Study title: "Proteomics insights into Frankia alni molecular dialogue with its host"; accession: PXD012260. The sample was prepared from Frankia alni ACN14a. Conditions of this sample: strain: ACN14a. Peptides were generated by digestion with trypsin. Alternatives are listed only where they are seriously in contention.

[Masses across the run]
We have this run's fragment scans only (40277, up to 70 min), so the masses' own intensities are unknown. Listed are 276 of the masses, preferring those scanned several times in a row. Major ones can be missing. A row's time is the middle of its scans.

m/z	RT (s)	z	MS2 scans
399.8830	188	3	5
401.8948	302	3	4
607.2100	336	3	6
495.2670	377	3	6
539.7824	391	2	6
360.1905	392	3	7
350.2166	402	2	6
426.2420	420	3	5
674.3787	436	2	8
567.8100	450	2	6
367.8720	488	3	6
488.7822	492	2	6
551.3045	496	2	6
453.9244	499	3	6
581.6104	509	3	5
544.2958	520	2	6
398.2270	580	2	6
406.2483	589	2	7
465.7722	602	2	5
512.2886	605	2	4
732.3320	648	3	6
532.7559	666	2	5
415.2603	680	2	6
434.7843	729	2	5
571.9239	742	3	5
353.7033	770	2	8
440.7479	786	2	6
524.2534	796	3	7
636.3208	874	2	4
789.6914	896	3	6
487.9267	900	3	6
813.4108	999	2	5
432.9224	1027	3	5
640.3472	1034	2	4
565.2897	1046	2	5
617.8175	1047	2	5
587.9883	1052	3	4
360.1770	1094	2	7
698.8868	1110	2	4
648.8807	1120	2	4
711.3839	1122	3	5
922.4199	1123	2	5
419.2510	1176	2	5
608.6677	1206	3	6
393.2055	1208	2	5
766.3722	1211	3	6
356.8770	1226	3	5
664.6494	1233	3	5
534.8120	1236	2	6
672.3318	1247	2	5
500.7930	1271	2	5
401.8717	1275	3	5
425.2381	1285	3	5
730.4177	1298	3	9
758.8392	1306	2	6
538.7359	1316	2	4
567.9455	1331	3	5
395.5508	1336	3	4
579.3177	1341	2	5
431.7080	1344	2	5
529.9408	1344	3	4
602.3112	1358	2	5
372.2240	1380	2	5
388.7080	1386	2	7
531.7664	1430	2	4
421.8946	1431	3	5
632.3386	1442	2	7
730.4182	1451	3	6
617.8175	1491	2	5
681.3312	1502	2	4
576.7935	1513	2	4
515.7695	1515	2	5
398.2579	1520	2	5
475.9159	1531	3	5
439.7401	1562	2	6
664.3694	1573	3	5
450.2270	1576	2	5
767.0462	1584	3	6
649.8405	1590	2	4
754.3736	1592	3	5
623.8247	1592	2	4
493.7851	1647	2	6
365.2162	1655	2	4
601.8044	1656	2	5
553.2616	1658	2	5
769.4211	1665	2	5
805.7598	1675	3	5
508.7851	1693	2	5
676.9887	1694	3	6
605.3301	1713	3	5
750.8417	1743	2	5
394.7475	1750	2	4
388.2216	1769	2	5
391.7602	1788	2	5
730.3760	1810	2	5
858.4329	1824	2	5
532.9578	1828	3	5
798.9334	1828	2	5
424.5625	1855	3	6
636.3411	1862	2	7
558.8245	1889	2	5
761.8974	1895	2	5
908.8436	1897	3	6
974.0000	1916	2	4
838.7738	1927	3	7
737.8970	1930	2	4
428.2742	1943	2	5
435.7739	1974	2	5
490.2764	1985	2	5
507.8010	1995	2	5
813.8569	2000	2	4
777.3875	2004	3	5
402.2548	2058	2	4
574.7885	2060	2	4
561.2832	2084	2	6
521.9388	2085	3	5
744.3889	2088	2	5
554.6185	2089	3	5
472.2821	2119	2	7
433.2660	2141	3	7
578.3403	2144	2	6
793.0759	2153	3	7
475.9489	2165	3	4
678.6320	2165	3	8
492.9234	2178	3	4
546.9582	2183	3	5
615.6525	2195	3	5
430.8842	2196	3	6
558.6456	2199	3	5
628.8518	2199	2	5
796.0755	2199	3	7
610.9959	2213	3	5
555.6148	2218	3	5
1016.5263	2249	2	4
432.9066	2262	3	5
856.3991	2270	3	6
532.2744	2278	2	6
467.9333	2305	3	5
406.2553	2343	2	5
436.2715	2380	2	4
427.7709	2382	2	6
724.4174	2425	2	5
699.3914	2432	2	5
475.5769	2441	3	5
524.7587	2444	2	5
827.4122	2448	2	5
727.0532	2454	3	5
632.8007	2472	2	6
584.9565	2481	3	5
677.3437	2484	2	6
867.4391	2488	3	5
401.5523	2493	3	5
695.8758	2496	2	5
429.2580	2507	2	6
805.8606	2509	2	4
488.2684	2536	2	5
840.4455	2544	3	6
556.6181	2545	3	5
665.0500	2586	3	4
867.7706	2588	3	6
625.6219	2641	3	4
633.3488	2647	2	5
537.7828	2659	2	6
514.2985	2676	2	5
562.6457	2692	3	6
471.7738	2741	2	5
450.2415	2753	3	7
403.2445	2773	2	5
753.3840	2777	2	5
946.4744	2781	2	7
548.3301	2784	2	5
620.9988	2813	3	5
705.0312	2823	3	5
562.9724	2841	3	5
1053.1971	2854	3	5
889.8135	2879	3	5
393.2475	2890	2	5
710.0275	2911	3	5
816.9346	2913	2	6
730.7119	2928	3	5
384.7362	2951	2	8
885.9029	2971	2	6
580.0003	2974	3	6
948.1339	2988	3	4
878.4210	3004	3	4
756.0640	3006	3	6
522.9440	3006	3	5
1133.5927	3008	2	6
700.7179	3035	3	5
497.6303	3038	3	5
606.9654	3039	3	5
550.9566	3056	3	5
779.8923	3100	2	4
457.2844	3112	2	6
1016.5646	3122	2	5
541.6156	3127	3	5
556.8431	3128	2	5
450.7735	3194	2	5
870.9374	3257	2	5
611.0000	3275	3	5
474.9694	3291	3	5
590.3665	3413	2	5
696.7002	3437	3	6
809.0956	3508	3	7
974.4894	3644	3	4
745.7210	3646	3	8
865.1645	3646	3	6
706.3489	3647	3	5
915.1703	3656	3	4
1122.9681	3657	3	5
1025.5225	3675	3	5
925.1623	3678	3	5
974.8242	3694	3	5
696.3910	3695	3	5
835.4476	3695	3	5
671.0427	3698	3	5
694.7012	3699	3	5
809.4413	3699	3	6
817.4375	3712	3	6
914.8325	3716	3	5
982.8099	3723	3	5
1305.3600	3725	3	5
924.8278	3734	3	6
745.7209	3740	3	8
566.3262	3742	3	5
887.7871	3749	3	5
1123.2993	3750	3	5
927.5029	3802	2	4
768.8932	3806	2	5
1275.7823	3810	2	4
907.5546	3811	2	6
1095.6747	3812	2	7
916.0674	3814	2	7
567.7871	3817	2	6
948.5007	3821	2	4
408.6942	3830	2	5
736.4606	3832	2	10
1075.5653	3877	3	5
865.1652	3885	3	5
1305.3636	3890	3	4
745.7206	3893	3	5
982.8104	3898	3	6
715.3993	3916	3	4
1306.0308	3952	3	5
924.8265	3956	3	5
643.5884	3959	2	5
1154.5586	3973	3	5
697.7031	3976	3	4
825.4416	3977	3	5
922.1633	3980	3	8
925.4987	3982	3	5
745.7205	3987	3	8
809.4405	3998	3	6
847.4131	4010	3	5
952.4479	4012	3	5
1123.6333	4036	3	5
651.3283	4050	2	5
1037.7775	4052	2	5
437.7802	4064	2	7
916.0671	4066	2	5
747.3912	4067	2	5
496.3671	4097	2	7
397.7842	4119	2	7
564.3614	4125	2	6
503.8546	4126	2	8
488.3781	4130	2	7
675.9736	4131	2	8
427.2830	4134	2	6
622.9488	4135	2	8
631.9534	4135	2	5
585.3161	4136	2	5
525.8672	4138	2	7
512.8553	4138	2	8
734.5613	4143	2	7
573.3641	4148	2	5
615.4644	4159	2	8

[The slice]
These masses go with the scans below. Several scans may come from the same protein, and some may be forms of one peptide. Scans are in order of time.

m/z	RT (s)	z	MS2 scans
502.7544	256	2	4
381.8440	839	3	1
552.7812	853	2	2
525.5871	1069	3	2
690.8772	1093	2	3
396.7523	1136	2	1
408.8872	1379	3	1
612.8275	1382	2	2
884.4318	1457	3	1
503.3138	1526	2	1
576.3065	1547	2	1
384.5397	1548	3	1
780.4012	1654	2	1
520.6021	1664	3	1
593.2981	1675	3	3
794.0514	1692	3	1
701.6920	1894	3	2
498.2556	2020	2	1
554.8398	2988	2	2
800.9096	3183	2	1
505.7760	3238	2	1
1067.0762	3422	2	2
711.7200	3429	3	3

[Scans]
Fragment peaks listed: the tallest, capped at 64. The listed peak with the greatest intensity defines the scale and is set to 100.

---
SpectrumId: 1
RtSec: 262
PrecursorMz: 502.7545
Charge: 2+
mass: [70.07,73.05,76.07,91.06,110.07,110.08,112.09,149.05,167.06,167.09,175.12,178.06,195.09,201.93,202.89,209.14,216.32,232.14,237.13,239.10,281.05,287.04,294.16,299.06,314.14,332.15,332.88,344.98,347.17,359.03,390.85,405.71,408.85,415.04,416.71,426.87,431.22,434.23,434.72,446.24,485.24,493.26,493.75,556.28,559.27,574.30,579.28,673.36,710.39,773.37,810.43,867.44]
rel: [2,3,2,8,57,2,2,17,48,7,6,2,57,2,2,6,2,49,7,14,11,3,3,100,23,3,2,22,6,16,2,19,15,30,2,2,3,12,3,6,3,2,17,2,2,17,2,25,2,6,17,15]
Possible peptides: {"HGHVQVN[Deamidated]GR": 0.99}
From: Small ribosomal subunit protein uS4 (rpsD, Q0RRP4)
Assignments: y1 at 175.12, y2 at 232.14, y3 at 347.17, y4 at 446.24, y5 at 574.30, y6 at 673.36, y7 at 810.43, y7 2+ at 405.71, y8 at 867.44, y8 2+ at 434.23, b2 at 195.09, b3 at 332.15, b4 at 431.22, b5 at 559.27, b7 at 773.37, b3-H2O at 314.14, a2 at 167.09, p-H2O 2+ at 493.75, internal-HV-CO at 209.14, internal-HV at 237.13, internal-GHV at 294.16, Imm-H at 110.07, Imm-R-NH3 at 112.09

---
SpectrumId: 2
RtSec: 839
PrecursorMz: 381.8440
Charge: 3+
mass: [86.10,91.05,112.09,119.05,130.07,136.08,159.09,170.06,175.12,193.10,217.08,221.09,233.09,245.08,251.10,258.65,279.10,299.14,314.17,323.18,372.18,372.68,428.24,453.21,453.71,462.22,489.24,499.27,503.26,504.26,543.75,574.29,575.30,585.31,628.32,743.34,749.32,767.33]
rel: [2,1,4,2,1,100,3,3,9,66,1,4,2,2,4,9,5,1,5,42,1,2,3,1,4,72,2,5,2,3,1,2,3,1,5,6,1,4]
Possible peptides: {"GYYDEANRR": 0.99}
From: Small ribosomal subunit protein uS4 (rpsD, Q0RRP4)
Assignments: y1 at 175.12, y4 2+ at 258.65, y5 2+ at 323.18, y7 2+ at 462.22, y8 2+ at 543.75, b2 at 221.09, y3-NH3 at 428.24, y4-NH3 at 499.27, y5-NH3 at 628.32, y5-H2O 2+ at 314.17, y6-NH3 at 743.34, y6-NH3 2+ at 372.18, y7-H2O 2+ at 453.21, y7-NH3 2+ at 453.71, a2 at 193.10, internal-DE-CO at 217.08, internal-DE at 245.08, internal-YD-CO at 251.10, internal-YD at 279.10, Imm-R-NH3 at 112.09, Imm-Y at 136.08

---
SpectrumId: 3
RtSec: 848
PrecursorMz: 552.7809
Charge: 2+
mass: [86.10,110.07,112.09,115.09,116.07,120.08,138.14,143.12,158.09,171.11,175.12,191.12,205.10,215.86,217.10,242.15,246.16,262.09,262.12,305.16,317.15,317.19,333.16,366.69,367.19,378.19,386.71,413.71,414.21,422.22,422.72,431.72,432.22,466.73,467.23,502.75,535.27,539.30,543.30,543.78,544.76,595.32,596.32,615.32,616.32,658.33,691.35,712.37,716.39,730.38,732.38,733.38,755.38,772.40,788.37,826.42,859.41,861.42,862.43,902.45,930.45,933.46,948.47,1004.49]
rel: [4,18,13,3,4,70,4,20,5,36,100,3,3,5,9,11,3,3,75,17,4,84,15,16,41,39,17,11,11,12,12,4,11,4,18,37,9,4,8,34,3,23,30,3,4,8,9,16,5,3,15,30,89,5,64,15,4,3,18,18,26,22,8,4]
Possible peptides: {"GGFAPSRDAAR": 0.99}
From: Small ribosomal subunit protein uS4 (rpsD, Q0RRP4)
Assignments: y1 at 175.12, y2 at 246.16, y3 at 317.19, y4 at 432.22, y7 at 772.40, y7 2+ at 386.71, y8 2+ at 422.22, b3 at 262.12, b4 at 333.16, b8 at 788.37, b9 at 859.41, b10 at 930.45, y1-NH3 at 158.09, y4-H2O at 414.21, y6-NH3 at 658.33, y7-NH3 at 755.38, y7-NH3 2+ at 378.19, y8-NH3 at 826.42, y8-NH3 2+ at 413.71, a4 at 305.16, a10 at 902.45, p-H2O 2+ at 543.78, internal-GF at 205.10, Imm-R-NH3 at 112.09, Imm-F at 120.08
Likely interfering peptide: VAAEHGYTVR, 2+, precursor 551.79. Ions: b2 at 171.11, b3 at 242.15, y5 at 595.32, y6 at 732.38, y7 at 861.42

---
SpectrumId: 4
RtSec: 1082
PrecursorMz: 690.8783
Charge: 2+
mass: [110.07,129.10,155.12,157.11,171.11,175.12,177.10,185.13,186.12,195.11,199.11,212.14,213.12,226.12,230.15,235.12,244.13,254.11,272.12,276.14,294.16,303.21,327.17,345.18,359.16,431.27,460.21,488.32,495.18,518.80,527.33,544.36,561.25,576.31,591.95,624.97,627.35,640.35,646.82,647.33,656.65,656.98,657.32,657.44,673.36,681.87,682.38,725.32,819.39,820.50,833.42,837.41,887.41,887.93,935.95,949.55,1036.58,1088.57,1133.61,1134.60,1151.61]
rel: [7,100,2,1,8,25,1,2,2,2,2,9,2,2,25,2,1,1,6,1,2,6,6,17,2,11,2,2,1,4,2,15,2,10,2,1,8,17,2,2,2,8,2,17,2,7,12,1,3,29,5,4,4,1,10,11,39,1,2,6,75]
Possible peptides: {"TKDSEYLLQKR": 0.99}
From: Small ribosomal subunit protein uS4 (rpsD, Q0RRP4)
Assignments: y1 at 175.12, y2 at 303.21, y3 at 431.27, y4 at 544.36, y5 at 657.44, y6 at 820.50, y7 at 949.55, y8 at 1036.58, y8 2+ at 518.80, y9 at 1151.61, y9 2+ at 576.31, y10 2+ at 640.35, b2 at 230.15, b3 at 345.18, b5 at 561.25, y1-H2O at 157.11, y4-NH3 at 527.33, b2-H2O at 212.14, b2-NH3 at 213.12, b3-H2O at 327.17, b5-H2O 2+ at 272.12, b7-H2O at 819.39, p-H2O 2+ at 681.87, internal-KD at 244.13

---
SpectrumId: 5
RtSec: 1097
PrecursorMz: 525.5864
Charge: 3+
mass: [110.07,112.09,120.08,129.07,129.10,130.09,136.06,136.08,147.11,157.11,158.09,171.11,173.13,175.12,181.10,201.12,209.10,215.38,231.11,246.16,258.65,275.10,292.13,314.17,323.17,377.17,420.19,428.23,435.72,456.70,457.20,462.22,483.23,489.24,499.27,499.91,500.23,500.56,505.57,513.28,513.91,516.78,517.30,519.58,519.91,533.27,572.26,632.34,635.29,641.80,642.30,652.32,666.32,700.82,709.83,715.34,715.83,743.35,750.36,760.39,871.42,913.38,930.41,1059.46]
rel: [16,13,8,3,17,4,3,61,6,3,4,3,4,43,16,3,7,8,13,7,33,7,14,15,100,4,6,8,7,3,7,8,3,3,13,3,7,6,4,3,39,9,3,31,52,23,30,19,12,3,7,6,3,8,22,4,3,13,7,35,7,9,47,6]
Against scan 2, the neutral mass is about 431.23 Da heavier. Recurring here: that scan's y1, y4 2+, y5 2+ and y7 2+. Moved by the same mass: that scan's b2 to 652.32 (b5 here).
Possible peptides: {"QFRGYYDEANRR": 0.90}
From: Small ribosomal subunit protein uS4 (rpsD, Q0RRP4)
Assignments: y1 at 175.12, y4 2+ at 258.65, y5 2+ at 323.17, y7 2+ at 462.22, y9 2+ at 572.26, b5 at 652.32, b7 at 930.41, b8 at 1059.46, b11 2+ at 700.82, y1-H2O at 157.11, y1-NH3 at 158.09, y4-NH3 at 499.27, y5-H2O 2+ at 314.17, y10-NH3 2+ at 641.80, b5-NH3 at 635.29, b7-NH3 at 913.38, b7-H2O 2+ at 456.70, p-H2O 3+ at 519.58, p-NH3 3+ at 519.91, Imm-R-NH3 at 112.09, Imm-F at 120.08, Imm-Y at 136.08

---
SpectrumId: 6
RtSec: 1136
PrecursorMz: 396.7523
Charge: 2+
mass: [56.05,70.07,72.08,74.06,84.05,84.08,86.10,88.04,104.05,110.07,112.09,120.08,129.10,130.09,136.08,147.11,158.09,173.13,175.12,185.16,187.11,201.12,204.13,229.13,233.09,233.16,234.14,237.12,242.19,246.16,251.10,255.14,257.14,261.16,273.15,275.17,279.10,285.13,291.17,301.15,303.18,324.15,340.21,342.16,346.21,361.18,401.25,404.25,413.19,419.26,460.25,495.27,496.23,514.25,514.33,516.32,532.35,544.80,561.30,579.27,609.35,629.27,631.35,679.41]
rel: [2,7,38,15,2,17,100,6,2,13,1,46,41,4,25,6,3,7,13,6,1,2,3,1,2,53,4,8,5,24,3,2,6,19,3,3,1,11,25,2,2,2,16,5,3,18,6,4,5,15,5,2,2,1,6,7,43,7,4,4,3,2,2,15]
Possible peptides: {"LFLKGSK": 0.99}
From: Small ribosomal subunit protein uS4 (rpsD, Q0RRP4)
Assignments: y1 at 147.11, y2 at 234.14, y3 at 291.17, y4 at 419.26, y5 at 532.35, y6 at 679.41, y6 2+ at 340.21, b2 at 261.16, y1-H2O at 129.10, y1-NH3 at 130.09, y3-H2O at 273.15, y4-H2O at 401.25, a2 at 233.16, internal-LK at 242.19, Imm-K-NH3 at 84.08, Imm-L/I at 86.10, Imm-F at 120.08

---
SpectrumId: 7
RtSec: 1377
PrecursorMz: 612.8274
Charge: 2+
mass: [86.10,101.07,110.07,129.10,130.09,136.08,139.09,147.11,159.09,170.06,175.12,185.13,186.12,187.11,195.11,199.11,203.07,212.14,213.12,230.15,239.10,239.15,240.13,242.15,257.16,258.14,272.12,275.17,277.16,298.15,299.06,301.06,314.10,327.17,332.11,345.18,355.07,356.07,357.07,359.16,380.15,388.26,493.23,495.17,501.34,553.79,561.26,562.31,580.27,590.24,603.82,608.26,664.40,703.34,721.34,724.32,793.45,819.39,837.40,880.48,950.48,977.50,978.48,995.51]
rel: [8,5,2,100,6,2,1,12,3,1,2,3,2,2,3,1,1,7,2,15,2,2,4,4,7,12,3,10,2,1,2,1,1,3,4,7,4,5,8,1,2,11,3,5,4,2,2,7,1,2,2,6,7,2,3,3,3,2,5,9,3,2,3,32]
Relative to scan 4, this peptide measures about 156.10 Da lighter. The peaks in common include scan 4's b2, b3 and b5. Shifted by that mass: that scan's y2 to 147.11 (y1 here), y3 to 275.17 (y2 here), y4 to 388.26 (y3 here), y5 to 501.34 (y4 here), y6 to 664.40 (y5 here).
Possible peptides: {"TKDSEYLLQK": 0.99}
From: Small ribosomal subunit protein uS4 (rpsD, Q0RRP4)
Assignments: y1 at 147.11, y2 at 275.17, y3 at 388.26, y4 at 501.34, y5 at 664.40, y6 at 793.45, y7 at 880.48, y8 at 995.51, y9 2+ at 562.31, b2 at 230.15, b3 at 345.18, b5 at 561.26, b6 at 724.32, b7 at 837.40, b8 at 950.48, y1-H2O at 129.10, y1-NH3 at 130.09, y2-H2O at 257.16, y2-NH3 at 258.14, y8-H2O at 977.50, y8-NH3 at 978.48, y9-NH3 2+ at 553.79, b2-H2O at 212.14, b2-NH3 at 213.12, b3-H2O at 327.17, b5-H2O 2+ at 272.12, b7-H2O at 819.39, p-H2O 2+ at 603.82, internal-DS at 203.07, internal-LQ at 242.15, internal-YL at 277.16, internal-DSE-H2O at 314.10, internal-DSE at 332.11, internal-SEY at 380.15, internal-SEYL at 493.23, internal-DSEY at 495.17, Imm-L/I at 86.10, Imm-Q at 101.07, Imm-Y at 136.08

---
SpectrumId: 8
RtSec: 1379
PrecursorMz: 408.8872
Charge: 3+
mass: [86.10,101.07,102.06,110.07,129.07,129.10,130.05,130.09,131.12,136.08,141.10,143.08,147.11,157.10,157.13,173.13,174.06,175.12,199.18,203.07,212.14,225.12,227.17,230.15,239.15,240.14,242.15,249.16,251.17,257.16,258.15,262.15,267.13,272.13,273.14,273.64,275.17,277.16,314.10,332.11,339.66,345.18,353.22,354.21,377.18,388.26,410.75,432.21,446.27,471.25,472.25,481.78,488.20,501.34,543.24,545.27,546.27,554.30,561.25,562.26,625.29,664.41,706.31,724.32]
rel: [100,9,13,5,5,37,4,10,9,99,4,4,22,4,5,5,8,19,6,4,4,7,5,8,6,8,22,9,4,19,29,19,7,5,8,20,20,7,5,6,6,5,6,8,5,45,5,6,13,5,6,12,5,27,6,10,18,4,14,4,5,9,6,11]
The same neutral mass as scan 7, at another charge and at about the same time. The peaks in common include scan 7's b3, b5, b6, y1, y2, y3, y4 and y5.
Possible peptides: {"TKDSEYLLQK": 0.99}
From: Small ribosomal subunit protein uS4 (rpsD, Q0RRP4)
Assignments: y1 at 147.11, y2 at 275.17, y3 at 388.26, y4 at 501.34, y4 2+ at 251.17, y5 at 664.41, b2 at 230.15, b3 at 345.18, b4 at 432.21, b5 at 561.25, b6 at 724.32, y1-H2O at 129.10, y1-NH3 at 130.09, y2-H2O at 257.16, y2-NH3 at 258.15, b2-H2O at 212.14, b5-H2O at 543.24, b5-H2O 2+ at 272.13, b6-H2O at 706.31, internal-LL-CO at 199.18, internal-DS at 203.07, internal-LL at 227.17, internal-LQ at 242.15, internal-YL-CO at 249.16, internal-YL at 277.16, internal-DSE-H2O at 314.10, internal-DSE at 332.11, Imm-L/I at 86.10, Imm-Q at 101.07, Imm-E at 102.06, Imm-Y at 136.08

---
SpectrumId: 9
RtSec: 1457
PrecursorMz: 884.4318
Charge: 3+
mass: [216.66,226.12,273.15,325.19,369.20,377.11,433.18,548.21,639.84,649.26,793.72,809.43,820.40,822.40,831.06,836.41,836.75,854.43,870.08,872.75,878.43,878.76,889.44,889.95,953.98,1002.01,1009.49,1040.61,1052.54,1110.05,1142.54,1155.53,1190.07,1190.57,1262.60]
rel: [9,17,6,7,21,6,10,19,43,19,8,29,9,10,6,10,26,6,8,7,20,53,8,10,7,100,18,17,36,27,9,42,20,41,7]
Possible peptides: {"GSKC[Carbamidomethyl]DTPKC[Carbamidomethyl]PIEIRPYPPGEHGR": 0.90}
From: Small ribosomal subunit protein uS4 (rpsD, Q0RRP4)
Assignments: y3 at 369.20, y9 at 1009.49, y11 2+ at 639.84, y14 2+ at 809.43, y15 2+ at 889.44, y17 2+ at 1002.01, y18 2+ at 1052.54, y19 2+ at 1110.05, y20 2+ at 1190.07, y20 3+ at 793.72, y21 3+ at 836.41, b3 at 273.15, b4 at 433.18, b5 at 548.21, b6 at 649.26, p-H2O 3+ at 878.43, p-NH3 3+ at 878.76, internal-C[Carbamidomethyl]DT at 377.11, y21 3+ 13C at 836.75, y20 2+ 13C at 1190.57

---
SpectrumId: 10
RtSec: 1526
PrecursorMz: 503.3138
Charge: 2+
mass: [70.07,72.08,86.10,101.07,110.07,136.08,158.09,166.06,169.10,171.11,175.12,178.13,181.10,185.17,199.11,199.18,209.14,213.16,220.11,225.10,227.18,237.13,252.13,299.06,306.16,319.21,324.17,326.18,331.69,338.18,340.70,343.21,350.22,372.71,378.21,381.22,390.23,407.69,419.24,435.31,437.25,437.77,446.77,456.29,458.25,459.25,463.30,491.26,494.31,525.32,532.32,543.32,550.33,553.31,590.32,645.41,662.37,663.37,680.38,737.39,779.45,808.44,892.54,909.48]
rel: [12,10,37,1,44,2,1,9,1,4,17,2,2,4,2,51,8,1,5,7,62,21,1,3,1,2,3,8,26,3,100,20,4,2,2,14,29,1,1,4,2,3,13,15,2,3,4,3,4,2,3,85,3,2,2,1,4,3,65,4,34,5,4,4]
Possible peptides: {"ILVHSLPAR": 0.99}
From: Small ribosomal subunit protein uS4 (rpsD, Q0RRP4)
Assignments: y1 at 175.12, y3 at 343.21, y4 at 456.29, y5 at 543.32, y6 at 680.38, y6 2+ at 340.70, y7 at 779.45, y7 2+ at 390.23, y8 at 892.54, y8 2+ at 446.77, b2 at 227.18, b4 at 463.30, b5 at 550.33, y1-NH3 at 158.09, y3-NH3 at 326.18, y5-H2O at 525.32, y6-H2O at 662.37, y6-H2O 2+ at 331.69, y7-H2O 2+ at 381.22, y8-H2O 2+ at 437.77, b5-H2O at 532.32, b6-H2O at 645.41, a2 at 199.18, a4 at 435.31, p-H2O 2+ at 494.31, internal-PA at 169.10, internal-LV-CO at 185.17, internal-VH-CO at 209.14, internal-LV at 213.16, internal-HS at 225.10, internal-VH at 237.13, internal-VHS-H2O at 306.16, internal-VHS at 324.17, internal-HSL at 338.18, internal-LVH at 350.22, internal-LVHS at 437.25, Imm-P at 70.07, Imm-V at 72.08, Imm-L/I at 86.10, Imm-H at 110.07

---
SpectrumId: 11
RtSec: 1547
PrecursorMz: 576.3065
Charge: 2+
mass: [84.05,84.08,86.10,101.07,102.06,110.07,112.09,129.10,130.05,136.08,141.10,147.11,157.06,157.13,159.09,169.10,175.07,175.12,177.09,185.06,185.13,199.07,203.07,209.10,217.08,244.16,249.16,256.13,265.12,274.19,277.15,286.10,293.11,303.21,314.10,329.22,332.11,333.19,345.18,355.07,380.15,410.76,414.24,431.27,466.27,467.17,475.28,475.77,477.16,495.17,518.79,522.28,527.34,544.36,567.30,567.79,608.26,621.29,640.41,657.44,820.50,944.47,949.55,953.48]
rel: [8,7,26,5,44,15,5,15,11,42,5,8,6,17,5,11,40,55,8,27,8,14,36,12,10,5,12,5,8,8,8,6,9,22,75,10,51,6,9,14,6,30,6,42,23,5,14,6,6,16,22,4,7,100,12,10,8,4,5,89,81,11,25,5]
Relative to scan 4, this peptide measures about 229.14 Da lighter. Shared peaks include that scan's y1, y2, y3, y4, y5, y6, y7 and y8 2+. Shifted by that mass: scan 4's b5 to 332.11 (b3 here).
Possible peptides: {"DSEYLLQKR": 0.99}
From: Small ribosomal subunit protein uS4 (rpsD, Q0RRP4)
Assignments: y1 at 175.12, y2 at 303.21, y3 at 431.27, y4 at 544.36, y5 at 657.44, y5 2+ at 329.22, y6 at 820.50, y6 2+ at 410.76, y7 at 949.55, y7 2+ at 475.28, y8 2+ at 518.79, b2 at 203.07, b3 at 332.11, b4 at 495.17, b5 at 608.26, y3-NH3 at 414.24, y4-NH3 at 527.34, y5-NH3 at 640.41, y7-H2O 2+ at 466.27, b2-H2O at 185.06, b3-H2O at 314.10, b4-H2O at 477.16, a2 at 175.07, a4 at 467.17, p-H2O 2+ at 567.30, p-NH3 2+ at 567.79, internal-SE-H2O at 199.07, internal-SE at 217.08, internal-YL-CO at 249.16, internal-EY-CO at 265.12, internal-YL at 277.15, internal-EY at 293.11, internal-SEY at 380.15, Imm-E-H2O at 84.05, Imm-K-NH3 at 84.08, Imm-L/I at 86.10, Imm-Q at 101.07, Imm-E at 102.06, Imm-R-NH3 at 112.09, Imm-Y at 136.08

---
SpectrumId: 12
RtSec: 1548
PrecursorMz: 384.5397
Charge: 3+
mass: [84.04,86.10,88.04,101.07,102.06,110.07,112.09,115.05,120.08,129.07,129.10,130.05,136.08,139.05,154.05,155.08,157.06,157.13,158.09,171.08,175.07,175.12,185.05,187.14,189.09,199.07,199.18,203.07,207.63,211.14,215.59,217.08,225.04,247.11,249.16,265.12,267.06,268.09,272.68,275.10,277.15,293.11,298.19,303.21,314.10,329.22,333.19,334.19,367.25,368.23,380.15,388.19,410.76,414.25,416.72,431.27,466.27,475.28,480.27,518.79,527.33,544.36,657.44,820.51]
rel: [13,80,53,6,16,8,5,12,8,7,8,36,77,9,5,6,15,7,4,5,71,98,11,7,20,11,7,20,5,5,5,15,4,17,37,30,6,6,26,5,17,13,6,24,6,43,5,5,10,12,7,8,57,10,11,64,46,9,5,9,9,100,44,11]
The same neutral mass as scan 11, in a different charge state and at about the same time. Shared peaks include that scan's y3, y4, y5, y5 2+, y6, y6 2+, y7 2+ and y8 2+.
Possible peptides: {"DSEYLLQKR": 0.99}
From: Small ribosomal subunit protein uS4 (rpsD, Q0RRP4)
Assignments: y1 at 175.12, y2 at 303.21, y3 at 431.27, y4 at 544.36, y4 2+ at 272.68, y5 at 657.44, y5 2+ at 329.22, y6 at 820.51, y6 2+ at 410.76, y7 2+ at 475.28, y8 2+ at 518.79, b2 at 203.07, y1-NH3 at 158.09, y3-NH3 at 414.25, y3-NH3 2+ at 207.63, y4-NH3 at 527.33, y7-H2O 2+ at 466.27, b2-H2O at 185.05, b3-H2O at 314.10, a1 at 88.04, a2 at 175.07, internal-SE-CO at 189.09, internal-SE-H2O at 199.07, internal-SE at 217.08, internal-YL-CO at 249.16, internal-EY-CO at 265.12, internal-EY-H2O at 275.10, internal-YL at 277.15, internal-EY at 293.11, internal-SEY at 380.15, Imm-E-H2O at 84.04, Imm-L/I at 86.10, Imm-Q at 101.07, Imm-E at 102.06, Imm-R-NH3 at 112.09, Imm-Y at 136.08

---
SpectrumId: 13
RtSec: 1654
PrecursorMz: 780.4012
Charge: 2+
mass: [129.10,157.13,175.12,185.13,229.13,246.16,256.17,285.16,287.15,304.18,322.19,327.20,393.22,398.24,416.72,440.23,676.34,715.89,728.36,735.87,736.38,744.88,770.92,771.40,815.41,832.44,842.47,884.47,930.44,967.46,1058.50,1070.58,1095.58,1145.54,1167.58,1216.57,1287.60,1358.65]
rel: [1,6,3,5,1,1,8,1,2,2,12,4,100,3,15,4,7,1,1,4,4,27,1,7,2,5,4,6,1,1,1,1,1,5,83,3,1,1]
Possible peptides: {"ALAAASQDRPADFRA": 0.99}
From: Pyrroline-5-carboxylate reductase catalytic N-terminal domain-containing protein (FRAAL3018, Q0RLE2)
Assignments: y2 at 246.16, y3 at 393.22, y6 at 676.34, y7 at 832.44, y7 2+ at 416.72, y14 2+ at 744.88, b2 at 185.13, b3 at 256.17, b4 at 327.20, b5 at 398.24, b8 at 728.36, b9 at 884.47, b12 at 1167.58, b14 2+ at 735.87, y2-NH3 at 229.13, y7-NH3 at 815.41, y8-NH3 at 930.44, y9-NH3 at 1058.50, y10-NH3 at 1145.54, y11-NH3 at 1216.57, y12-NH3 at 1287.60, y13-NH3 at 1358.65, y14-NH3 2+ at 736.38, a2 at 157.13, p-H2O 2+ at 771.40, internal-FR at 304.18, internal-DRPA at 440.23

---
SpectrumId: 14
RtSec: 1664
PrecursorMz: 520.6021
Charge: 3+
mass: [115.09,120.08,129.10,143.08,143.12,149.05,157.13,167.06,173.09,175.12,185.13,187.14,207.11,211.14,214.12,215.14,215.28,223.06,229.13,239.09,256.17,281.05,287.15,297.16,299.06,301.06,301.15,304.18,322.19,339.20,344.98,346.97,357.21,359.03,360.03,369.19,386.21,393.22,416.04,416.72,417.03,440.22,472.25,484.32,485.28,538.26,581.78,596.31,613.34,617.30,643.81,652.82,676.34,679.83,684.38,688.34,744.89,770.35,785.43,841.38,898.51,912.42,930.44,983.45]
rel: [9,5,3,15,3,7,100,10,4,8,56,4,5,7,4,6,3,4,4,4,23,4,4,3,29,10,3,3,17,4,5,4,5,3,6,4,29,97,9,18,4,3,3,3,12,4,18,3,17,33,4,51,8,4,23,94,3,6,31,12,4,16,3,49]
The same neutral mass as scan 13, in a different charge state and at about the same time. The peaks in common include scan 13's b2, b3, y3, y6, y7 2+ and y14 2+.
Possible peptides: {"ALAAASQDRPADFRA": 0.99}
From: Pyrroline-5-carboxylate reductase catalytic N-terminal domain-containing protein (FRAAL3018, Q0RLE2)
Assignments: y3 at 393.22, y6 at 676.34, y7 2+ at 416.72, y9 2+ at 538.26, y10 2+ at 581.78, y11 2+ at 617.30, y12 2+ at 652.82, y13 2+ at 688.34, y14 2+ at 744.89, b2 at 185.13, b3 at 256.17, y2-NH3 at 229.13, y8-NH3 at 930.44, y12-H2O 2+ at 643.81, y13-NH3 2+ at 679.83, a2 at 157.13, internal-AAA at 214.12, internal-AAAS at 301.15, internal-FR at 304.18, internal-DRP at 369.19, internal-DRPA at 440.22, Imm-F at 120.08
Likely interfering peptide: AALTAQVPGGR, 2+, precursor 520.80. Ions: b2 at 143.08, y1 at 175.12, b4 at 357.21, y4 at 386.21, y5 at 485.28, y6 at 613.34, y7 at 684.38, y8 at 785.43, y9 at 898.51

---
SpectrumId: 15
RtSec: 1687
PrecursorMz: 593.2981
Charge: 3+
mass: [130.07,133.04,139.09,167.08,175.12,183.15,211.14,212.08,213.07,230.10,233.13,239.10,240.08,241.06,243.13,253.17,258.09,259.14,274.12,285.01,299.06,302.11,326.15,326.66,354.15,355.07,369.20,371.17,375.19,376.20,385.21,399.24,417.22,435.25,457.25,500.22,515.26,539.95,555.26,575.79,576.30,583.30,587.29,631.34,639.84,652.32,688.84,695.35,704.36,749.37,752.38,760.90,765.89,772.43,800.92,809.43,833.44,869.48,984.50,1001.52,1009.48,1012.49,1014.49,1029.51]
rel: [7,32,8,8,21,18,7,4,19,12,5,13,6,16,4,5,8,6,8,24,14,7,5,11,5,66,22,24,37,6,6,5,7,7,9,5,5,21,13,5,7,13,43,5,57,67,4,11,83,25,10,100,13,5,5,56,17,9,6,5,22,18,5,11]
Against scan 9, this peptide measures about 873.40 Da lighter. The peaks in common include scan 9's y3, y9, y11 2+ and y14 2+.
Possible peptides: {"C[Carbamidomethyl]PIEIRPYPPGEHGR": 0.99}
From: Small ribosomal subunit protein uS4 (rpsD, Q0RRP4)
Assignments: y1 at 175.12, y3 at 369.20, y5 at 555.26, y6 at 652.32, y6 2+ at 326.66, y7 at 749.37, y7 2+ at 375.19, y9 at 1009.48, y10 2+ at 583.30, y11 2+ at 639.84, y12 2+ at 704.36, y13 2+ at 760.90, y14 2+ at 809.43, y14 3+ at 539.95, b2 at 258.09, b3 at 371.17, b4 at 500.22, b6 2+ at 385.21, b8 at 1029.51, b8 2+ at 515.26, y12-H2O 2+ at 695.35, y14-NH3 2+ at 800.92, b2-H2O at 240.08, b6-NH3 at 752.38, b6-H2O 2+ at 376.20, b8-NH3 at 1012.49, a1 at 133.04, a2 at 230.10, p-H2O 3+ at 587.29, internal-PI-CO at 183.15, internal-PI at 211.14, internal-IE at 243.13, internal-EIR at 399.24, internal-RPY at 417.22

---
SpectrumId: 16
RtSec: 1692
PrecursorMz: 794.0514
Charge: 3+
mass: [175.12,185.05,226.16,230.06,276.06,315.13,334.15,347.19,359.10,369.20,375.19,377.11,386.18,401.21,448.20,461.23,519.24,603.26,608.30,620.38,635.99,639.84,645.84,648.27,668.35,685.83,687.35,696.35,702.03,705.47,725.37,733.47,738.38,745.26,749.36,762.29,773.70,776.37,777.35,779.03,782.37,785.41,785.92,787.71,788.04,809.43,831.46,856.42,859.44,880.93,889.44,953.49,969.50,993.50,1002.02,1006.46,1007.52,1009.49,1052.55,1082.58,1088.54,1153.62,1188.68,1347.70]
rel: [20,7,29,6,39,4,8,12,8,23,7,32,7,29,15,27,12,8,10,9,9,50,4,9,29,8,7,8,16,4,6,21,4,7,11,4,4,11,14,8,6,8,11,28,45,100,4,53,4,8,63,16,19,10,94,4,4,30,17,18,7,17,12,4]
Possible peptides: {"C[Carbamidomethyl]DTPKC[Carbamidomethyl]PIEIRPYPPGEHGR as its M+1 isotope": 0.99}
From: Small ribosomal subunit protein uS4 (rpsD, Q0RRP4)
Assignments: y1 at 175.12, y3 at 369.20, y7 at 749.36, y7 2+ at 375.19, y9 at 1009.49, y11 2+ at 639.84, y14 2+ at 809.43, y15 2+ at 889.44, y16 2+ at 953.49, y17 2+ at 1002.02, y17 3+ at 668.35, y18 2+ at 1052.55, y18 3+ at 702.03, b2 at 276.06, b3 at 377.11, b6 at 762.29, b11 2+ at 685.83, y15-NH3 2+ at 880.93, y17-NH3 2+ at 993.50, b3-H2O at 359.10, b6-NH3 at 745.26, p-H2O 3+ at 787.71, p-NH3 3+ at 788.04, internal-PK at 226.16, internal-PKC[Carbamidomethyl] at 386.18, internal-PKC[Carbamidomethyl]PIE at 725.37

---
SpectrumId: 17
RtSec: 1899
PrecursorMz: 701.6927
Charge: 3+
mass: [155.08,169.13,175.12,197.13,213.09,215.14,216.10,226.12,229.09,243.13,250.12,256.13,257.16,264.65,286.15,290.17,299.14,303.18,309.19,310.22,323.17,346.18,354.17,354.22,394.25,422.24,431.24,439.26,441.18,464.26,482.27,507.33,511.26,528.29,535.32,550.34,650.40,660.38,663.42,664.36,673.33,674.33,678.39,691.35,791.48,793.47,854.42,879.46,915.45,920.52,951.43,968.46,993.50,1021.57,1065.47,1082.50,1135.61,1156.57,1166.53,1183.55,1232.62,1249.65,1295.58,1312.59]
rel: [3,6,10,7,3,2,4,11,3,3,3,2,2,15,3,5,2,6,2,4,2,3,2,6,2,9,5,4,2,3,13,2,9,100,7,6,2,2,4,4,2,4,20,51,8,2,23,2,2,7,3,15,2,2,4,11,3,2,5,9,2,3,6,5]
Possible peptides: {"GAKPGAPVIETNNYYPQQR": 0.99}
From: Pyrroline-5-carboxylate reductase catalytic N-terminal domain-containing protein (FRAAL3018, Q0RLE2)
Assignments: y1 at 175.12, y2 at 303.18, y3 at 431.24, y4 at 528.29, y4 2+ at 264.65, y5 at 691.35, y5 2+ at 346.18, y6 at 854.42, y7 at 968.46, y8 at 1082.50, y9 at 1183.55, y10 at 1312.59, b3 at 257.16, b4 at 354.22, b6 at 482.27, b7 2+ at 290.17, b8 at 678.39, b9 at 791.48, b10 at 920.52, b11 at 1021.57, b12 at 1135.61, b13 at 1249.65, y2-NH3 at 286.15, y4-NH3 at 511.26, y4-NH3 2+ at 256.13, y5-NH3 at 674.33, y7-NH3 at 951.43, y8-NH3 at 1065.47, y9-NH3 at 1166.53, y10-NH3 at 1295.58, y16-NH3 2+ at 915.45, b6-H2O at 464.26, b8-H2O at 660.38, b13-NH3 at 1232.62, a8 at 650.40, internal-PG at 155.08, internal-PV-CO at 169.13, internal-PV at 197.13, internal-IE-CO at 215.14, internal-TN at 216.10, internal-PQ at 226.12, internal-NN at 229.09, internal-IE at 243.13, internal-PVI at 310.22, internal-PGAP at 323.17, internal-PQQ at 354.17, internal-PGAPV at 422.24, internal-PVIE at 439.26, internal-NYY at 441.18, internal-PGAPVI at 535.32

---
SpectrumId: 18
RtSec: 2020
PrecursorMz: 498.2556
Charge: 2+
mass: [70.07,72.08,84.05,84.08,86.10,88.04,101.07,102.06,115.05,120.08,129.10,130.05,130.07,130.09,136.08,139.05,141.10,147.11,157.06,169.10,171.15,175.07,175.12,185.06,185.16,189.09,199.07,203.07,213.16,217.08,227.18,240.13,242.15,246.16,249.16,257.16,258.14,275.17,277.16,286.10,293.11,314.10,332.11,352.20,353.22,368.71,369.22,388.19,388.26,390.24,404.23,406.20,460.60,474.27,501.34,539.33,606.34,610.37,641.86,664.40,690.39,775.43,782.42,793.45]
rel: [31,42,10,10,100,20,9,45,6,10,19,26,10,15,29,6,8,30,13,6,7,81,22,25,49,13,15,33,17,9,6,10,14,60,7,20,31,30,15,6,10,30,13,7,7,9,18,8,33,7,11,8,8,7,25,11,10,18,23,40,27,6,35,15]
Compared with scan 12, this peptide measures about 156.10 Da lighter. Shared peaks include scan 12's b2. Moved by the same mass: scan 12's y2 to 147.11 (y1 here), y3 to 275.17 (y2 here), y4 to 388.26 (y3 here), y5 to 501.34 (y4 here), y6 to 664.40 (y5 here).
Possible peptides: {"DSEYLLQK": 0.99}
From: Small ribosomal subunit protein uS4 (rpsD, Q0RRP4)
Assignments: y1 at 147.11, y2 at 275.17, y3 at 388.26, y4 at 501.34, y5 at 664.40, y6 at 793.45, b2 at 203.07, b3 at 332.11, y1-H2O at 129.10, y1-NH3 at 130.09, y2-H2O at 257.16, y2-NH3 at 258.14, b2-H2O at 185.06, b3-H2O at 314.10, a1 at 88.04, a2 at 175.07, internal-SE-CO at 189.09, internal-SE-H2O at 199.07, internal-SE at 217.08, internal-LL at 227.18, internal-LQ at 242.15, internal-YL-CO at 249.16, internal-YL at 277.16, internal-EY at 293.11, internal-EYL-H2O at 388.19, internal-YLL at 390.24, internal-EYL at 406.20, Imm-E-H2O at 84.05, Imm-K-NH3 at 84.08, Imm-L/I at 86.10, Imm-Q at 101.07, Imm-E at 102.06, Imm-Y at 136.08

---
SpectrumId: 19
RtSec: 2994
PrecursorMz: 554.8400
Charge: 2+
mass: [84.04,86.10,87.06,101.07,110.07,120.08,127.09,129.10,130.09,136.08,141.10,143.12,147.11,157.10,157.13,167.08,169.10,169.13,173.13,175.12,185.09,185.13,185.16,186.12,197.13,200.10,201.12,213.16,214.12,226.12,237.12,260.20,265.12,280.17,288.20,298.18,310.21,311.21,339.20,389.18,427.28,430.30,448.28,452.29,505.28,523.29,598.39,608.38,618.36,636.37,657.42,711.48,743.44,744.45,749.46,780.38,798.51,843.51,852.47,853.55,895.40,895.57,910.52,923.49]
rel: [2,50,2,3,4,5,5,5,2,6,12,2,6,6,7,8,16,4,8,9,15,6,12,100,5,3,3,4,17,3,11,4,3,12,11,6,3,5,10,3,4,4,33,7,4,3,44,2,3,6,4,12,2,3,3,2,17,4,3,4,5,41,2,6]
Possible peptides: {"NVPSLPAGILK": 0.99}
From: Pyrroline-5-carboxylate reductase catalytic N-terminal domain-containing protein (FRAAL3018, Q0RLE2)
Assignments: y1 at 147.11, y2 at 260.20, y4 at 430.30, y6 at 598.39, y7 at 711.48, y8 at 798.51, y9 at 895.57, y9 2+ at 448.28, b2 at 214.12, y1-H2O at 129.10, y1-NH3 at 130.09, a1 at 87.06, a2 at 186.12, internal-PA-CO at 141.10, internal-PS-CO at 157.10, internal-PS-H2O at 167.08, internal-PA at 169.10, internal-VP-CO at 169.13, internal-SL-CO at 173.13, internal-PS at 185.09, internal-VP at 197.13, internal-SL at 201.12, internal-PAG at 226.12, internal-PSL-H2O at 280.17, internal-PSL at 298.18, internal-LPAG at 339.20, internal-PAGIL at 452.29, internal-PSLPAG at 523.29, Imm-L/I at 86.10

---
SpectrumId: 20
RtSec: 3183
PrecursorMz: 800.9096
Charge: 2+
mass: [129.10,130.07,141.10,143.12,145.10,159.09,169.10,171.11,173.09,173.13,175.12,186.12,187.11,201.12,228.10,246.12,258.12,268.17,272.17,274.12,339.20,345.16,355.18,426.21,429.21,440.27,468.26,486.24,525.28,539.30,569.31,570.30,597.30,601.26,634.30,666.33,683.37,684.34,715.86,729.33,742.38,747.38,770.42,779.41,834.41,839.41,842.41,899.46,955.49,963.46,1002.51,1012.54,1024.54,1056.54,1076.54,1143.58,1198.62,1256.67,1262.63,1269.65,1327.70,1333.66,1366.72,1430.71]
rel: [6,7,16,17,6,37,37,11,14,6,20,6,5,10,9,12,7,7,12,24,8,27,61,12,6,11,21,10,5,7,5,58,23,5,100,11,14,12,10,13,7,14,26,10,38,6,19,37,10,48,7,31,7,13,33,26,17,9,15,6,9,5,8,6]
Possible peptides: {"AVPAWLESIPSQM[Oxidation]R": 0.99}
From: Small ribosomal subunit protein uS4 (rpsD, Q0RRP4)
Assignments: y1 at 175.12, y5 at 634.30, y6 at 747.38, y7 at 834.41, y8 at 963.46, y9 at 1076.54, y10 at 1262.63, y11 at 1333.66, y12 at 1430.71, y12 2+ at 715.86, b2 at 171.11, b3 at 268.17, b4 at 339.20, b5 at 525.28, y5-CH4SO at 570.30, y7-CH4SO at 770.42, y8-CH4SO at 899.46, y9-CH4SO at 1012.54, y10-CH4SO at 1198.62, y11-CH4SO at 1269.65, y12-CH4SO at 1366.72, a2 at 143.12, internal-PAW at 355.18, internal-WLE at 429.21, internal-PAWL at 468.26, internal-PAWLE at 597.30, internal-PAWLES at 684.34, Imm-W at 159.09

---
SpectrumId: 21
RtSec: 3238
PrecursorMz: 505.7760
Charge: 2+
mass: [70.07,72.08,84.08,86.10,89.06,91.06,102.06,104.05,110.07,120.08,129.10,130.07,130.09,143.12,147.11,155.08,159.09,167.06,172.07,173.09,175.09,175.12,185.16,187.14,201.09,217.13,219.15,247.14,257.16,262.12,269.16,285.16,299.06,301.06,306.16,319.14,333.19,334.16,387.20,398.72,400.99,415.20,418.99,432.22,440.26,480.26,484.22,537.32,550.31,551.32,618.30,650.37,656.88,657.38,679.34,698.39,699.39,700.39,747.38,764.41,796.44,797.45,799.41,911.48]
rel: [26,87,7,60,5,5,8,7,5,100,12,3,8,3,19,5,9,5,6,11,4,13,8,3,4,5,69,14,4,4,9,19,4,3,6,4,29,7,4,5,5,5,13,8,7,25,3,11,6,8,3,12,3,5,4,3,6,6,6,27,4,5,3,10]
Possible peptides: {"VFNGIFWK": 0.99}
From: Pyrroline-5-carboxylate reductase catalytic N-terminal domain-containing protein (FRAAL3018, Q0RLE2)
Assignments: y1 at 147.11, y2 at 333.19, y3 at 480.26, y5 at 650.37, y6 at 764.41, y7 at 911.48, b2 at 247.14, y1-H2O at 129.10, y1-NH3 at 130.09, y6-NH3 at 747.38, a2 at 219.15, internal-NG at 172.07, internal-FN at 262.12, internal-NGI at 285.16, internal-FW-CO at 306.16, internal-FNG at 319.14, internal-FW at 334.16, internal-FNGI at 432.22, Imm-V at 72.08, Imm-K-NH3 at 84.08, Imm-L/I at 86.10, Imm-F at 120.08, Imm-W at 159.09

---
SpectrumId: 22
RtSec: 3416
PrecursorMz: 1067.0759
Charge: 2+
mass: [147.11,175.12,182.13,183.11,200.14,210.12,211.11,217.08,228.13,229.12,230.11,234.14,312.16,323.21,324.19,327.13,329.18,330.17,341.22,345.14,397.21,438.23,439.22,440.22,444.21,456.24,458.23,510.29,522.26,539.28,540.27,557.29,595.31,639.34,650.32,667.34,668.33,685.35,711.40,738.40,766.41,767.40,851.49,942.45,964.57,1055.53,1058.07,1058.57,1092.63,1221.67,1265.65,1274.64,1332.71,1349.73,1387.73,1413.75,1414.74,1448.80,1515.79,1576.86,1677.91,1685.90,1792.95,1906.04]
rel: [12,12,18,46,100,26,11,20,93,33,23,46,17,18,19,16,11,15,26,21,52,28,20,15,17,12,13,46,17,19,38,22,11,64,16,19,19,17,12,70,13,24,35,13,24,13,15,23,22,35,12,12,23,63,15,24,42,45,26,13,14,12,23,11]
Possible peptides: {"QVIDTQVQEQLIVELYSK": 0.99}
From: Small ribosomal subunit protein uS4 (rpsD, Q0RRP4)
Assignments: y1 at 147.11, y2 at 234.14, y3 at 397.21, y4 at 510.29, y5 at 639.34, y6 at 738.40, y7 at 851.49, y8 at 964.57, y9 at 1092.63, y10 at 1221.67, y11 at 1349.73, y12 at 1448.80, y13 at 1576.86, y14 at 1677.91, y15 at 1792.95, y16 at 1906.04, b2 at 228.13, b3 at 341.22, b4 at 456.24, b5 at 557.29, b6 at 685.35, y11-NH3 at 1332.71, b2-H2O at 210.12, b2-NH3 at 211.11, b3-H2O at 323.21, b3-NH3 at 324.19, b4-H2O at 438.23, b4-NH3 at 439.22, b5-H2O at 539.28, b5-NH3 at 540.27, b6-H2O at 667.34, b6-NH3 at 668.33, b7-H2O at 766.41, b7-NH3 at 767.40, b11-NH3 at 1265.65, a2 at 200.14, p-H2O 2+ at 1058.07, p-NH3 2+ at 1058.57, internal-DT at 217.08, internal-ID at 229.12, internal-TQ at 230.11, internal-IDT-H2O at 312.16, internal-DTQ-H2O at 327.13, internal-TQV at 329.18, internal-IDT at 330.17, internal-DTQ at 345.14, internal-DTQV at 444.21, internal-IDTQ at 458.23

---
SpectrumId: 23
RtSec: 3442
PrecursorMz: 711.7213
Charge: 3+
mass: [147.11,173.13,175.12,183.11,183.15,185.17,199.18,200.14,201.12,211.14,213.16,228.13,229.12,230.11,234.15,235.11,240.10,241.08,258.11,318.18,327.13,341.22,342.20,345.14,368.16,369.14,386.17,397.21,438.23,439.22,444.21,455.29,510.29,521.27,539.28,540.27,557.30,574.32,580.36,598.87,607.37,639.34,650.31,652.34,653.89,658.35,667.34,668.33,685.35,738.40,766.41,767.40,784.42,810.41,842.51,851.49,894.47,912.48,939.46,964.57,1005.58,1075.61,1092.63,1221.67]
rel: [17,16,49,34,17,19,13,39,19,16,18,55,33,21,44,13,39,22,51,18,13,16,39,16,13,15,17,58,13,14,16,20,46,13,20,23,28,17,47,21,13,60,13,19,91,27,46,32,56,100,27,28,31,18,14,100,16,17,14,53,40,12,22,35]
Same neutral mass as scan 22, at another charge and at about the same time. The peaks in common include that scan's y3, y4, y5, y6, y7, y8, y9 and y10.
Possible peptides: {"QVIDTQVQEQLIVELYSK": 0.99}
From: Small ribosomal subunit protein uS4 (rpsD, Q0RRP4)
Assignments: y1 at 147.11, y2 at 234.15, y3 at 397.21, y4 at 510.29, y5 at 639.34, y6 at 738.40, y7 at 851.49, y8 at 964.57, y9 at 1092.63, y10 at 1221.67, b2 at 228.13, b3 at 341.22, b5 at 557.30, b6 at 685.35, b7 at 784.42, b8 at 912.48, y9-NH3 at 1075.61, b4-NH3 at 439.22, b5-H2O at 539.28, b5-NH3 at 540.27, b6-H2O at 667.34, b7-H2O at 766.41, b7-NH3 at 767.40, b8-H2O at 894.47, a2 at 200.14, internal-VI-CO at 185.17, internal-ID-CO at 201.12, internal-VI at 213.16, internal-ID at 229.12, internal-TQ at 230.11, internal-QE-H2O at 240.10, internal-QE at 258.11, internal-DTQ-H2O at 327.13, internal-IVE at 342.20, internal-DTQ at 345.14, internal-QEQ-H2O at 368.16, internal-QEQ at 386.17, internal-DTQV at 444.21, internal-LIVE at 455.29

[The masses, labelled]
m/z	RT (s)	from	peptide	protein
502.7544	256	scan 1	HGHVQVN[Deamidated]GR	rpsD
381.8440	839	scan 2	GYYDEANRR	rpsD
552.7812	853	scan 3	GGFAPSRDAAR	rpsD
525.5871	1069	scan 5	QFRGYYDEANRR	rpsD
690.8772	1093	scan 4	TKDSEYLLQKR	rpsD
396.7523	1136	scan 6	LFLKGSK	rpsD
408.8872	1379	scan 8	TKDSEYLLQK	rpsD
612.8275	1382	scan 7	TKDSEYLLQK	rpsD
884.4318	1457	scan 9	GSKC[Carbamidomethyl]DTPKC[Carbamidomethyl]PIEIRPYPPGEHGR	rpsD
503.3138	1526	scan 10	ILVHSLPAR	rpsD
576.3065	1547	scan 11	DSEYLLQKR	rpsD
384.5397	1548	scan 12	DSEYLLQKR	rpsD
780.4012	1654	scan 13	ALAAASQDRPADFRA	Pyrroline-5-carboxylate reductase catalytic N-terminal domain-containing protein (Q0RLE2)
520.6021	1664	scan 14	ALAAASQDRPADFRA	Pyrroline-5-carboxylate reductase catalytic N-terminal domain-containing protein (Q0RLE2)
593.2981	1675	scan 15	C[Carbamidomethyl]PIEIRPYPPGEHGR	rpsD
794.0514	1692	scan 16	C[Carbamidomethyl]DTPKC[Carbamidomethyl]PIEIRPYPPGEHGR as its M+1 isotope	rpsD
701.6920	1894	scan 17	GAKPGAPVIETNNYYPQQR	Pyrroline-5-carboxylate reductase catalytic N-terminal domain-containing protein (Q0RLE2)
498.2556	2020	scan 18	DSEYLLQK	rpsD
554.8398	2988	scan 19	NVPSLPAGILK	Pyrroline-5-carboxylate reductase catalytic N-terminal domain-containing protein (Q0RLE2)
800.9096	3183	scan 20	AVPAWLESIPSQM[Oxidation]R	rpsD
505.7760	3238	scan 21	VFNGIFWK	Pyrroline-5-carboxylate reductase catalytic N-terminal domain-containing protein (Q0RLE2)
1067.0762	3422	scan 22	QVIDTQVQEQLIVELYSK	rpsD
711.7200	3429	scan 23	QVIDTQVQEQLIVELYSK	rpsD

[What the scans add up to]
- Scans 1, 2, 3, 4, 5, 6, 7, 8, 9, 10, 11, 12, 15, 16, 18, 20, 22 and 23: 15 peptides of Small ribosomal subunit protein uS4 (rpsD, Q0RRP4). These scans cover residues 19-45, 48-58, 73-84, 107-117, 122-130 and 169-209 of its 209 residues.
- Scans 13, 14, 17, 19 and 21: 4 peptides of Pyrroline-5-carboxylate reductase catalytic N-terminal domain-containing protein (FRAAL3018, Q0RLE2). These scans cover residues 80-109, 137-144 and 216-230 of its 230 residues.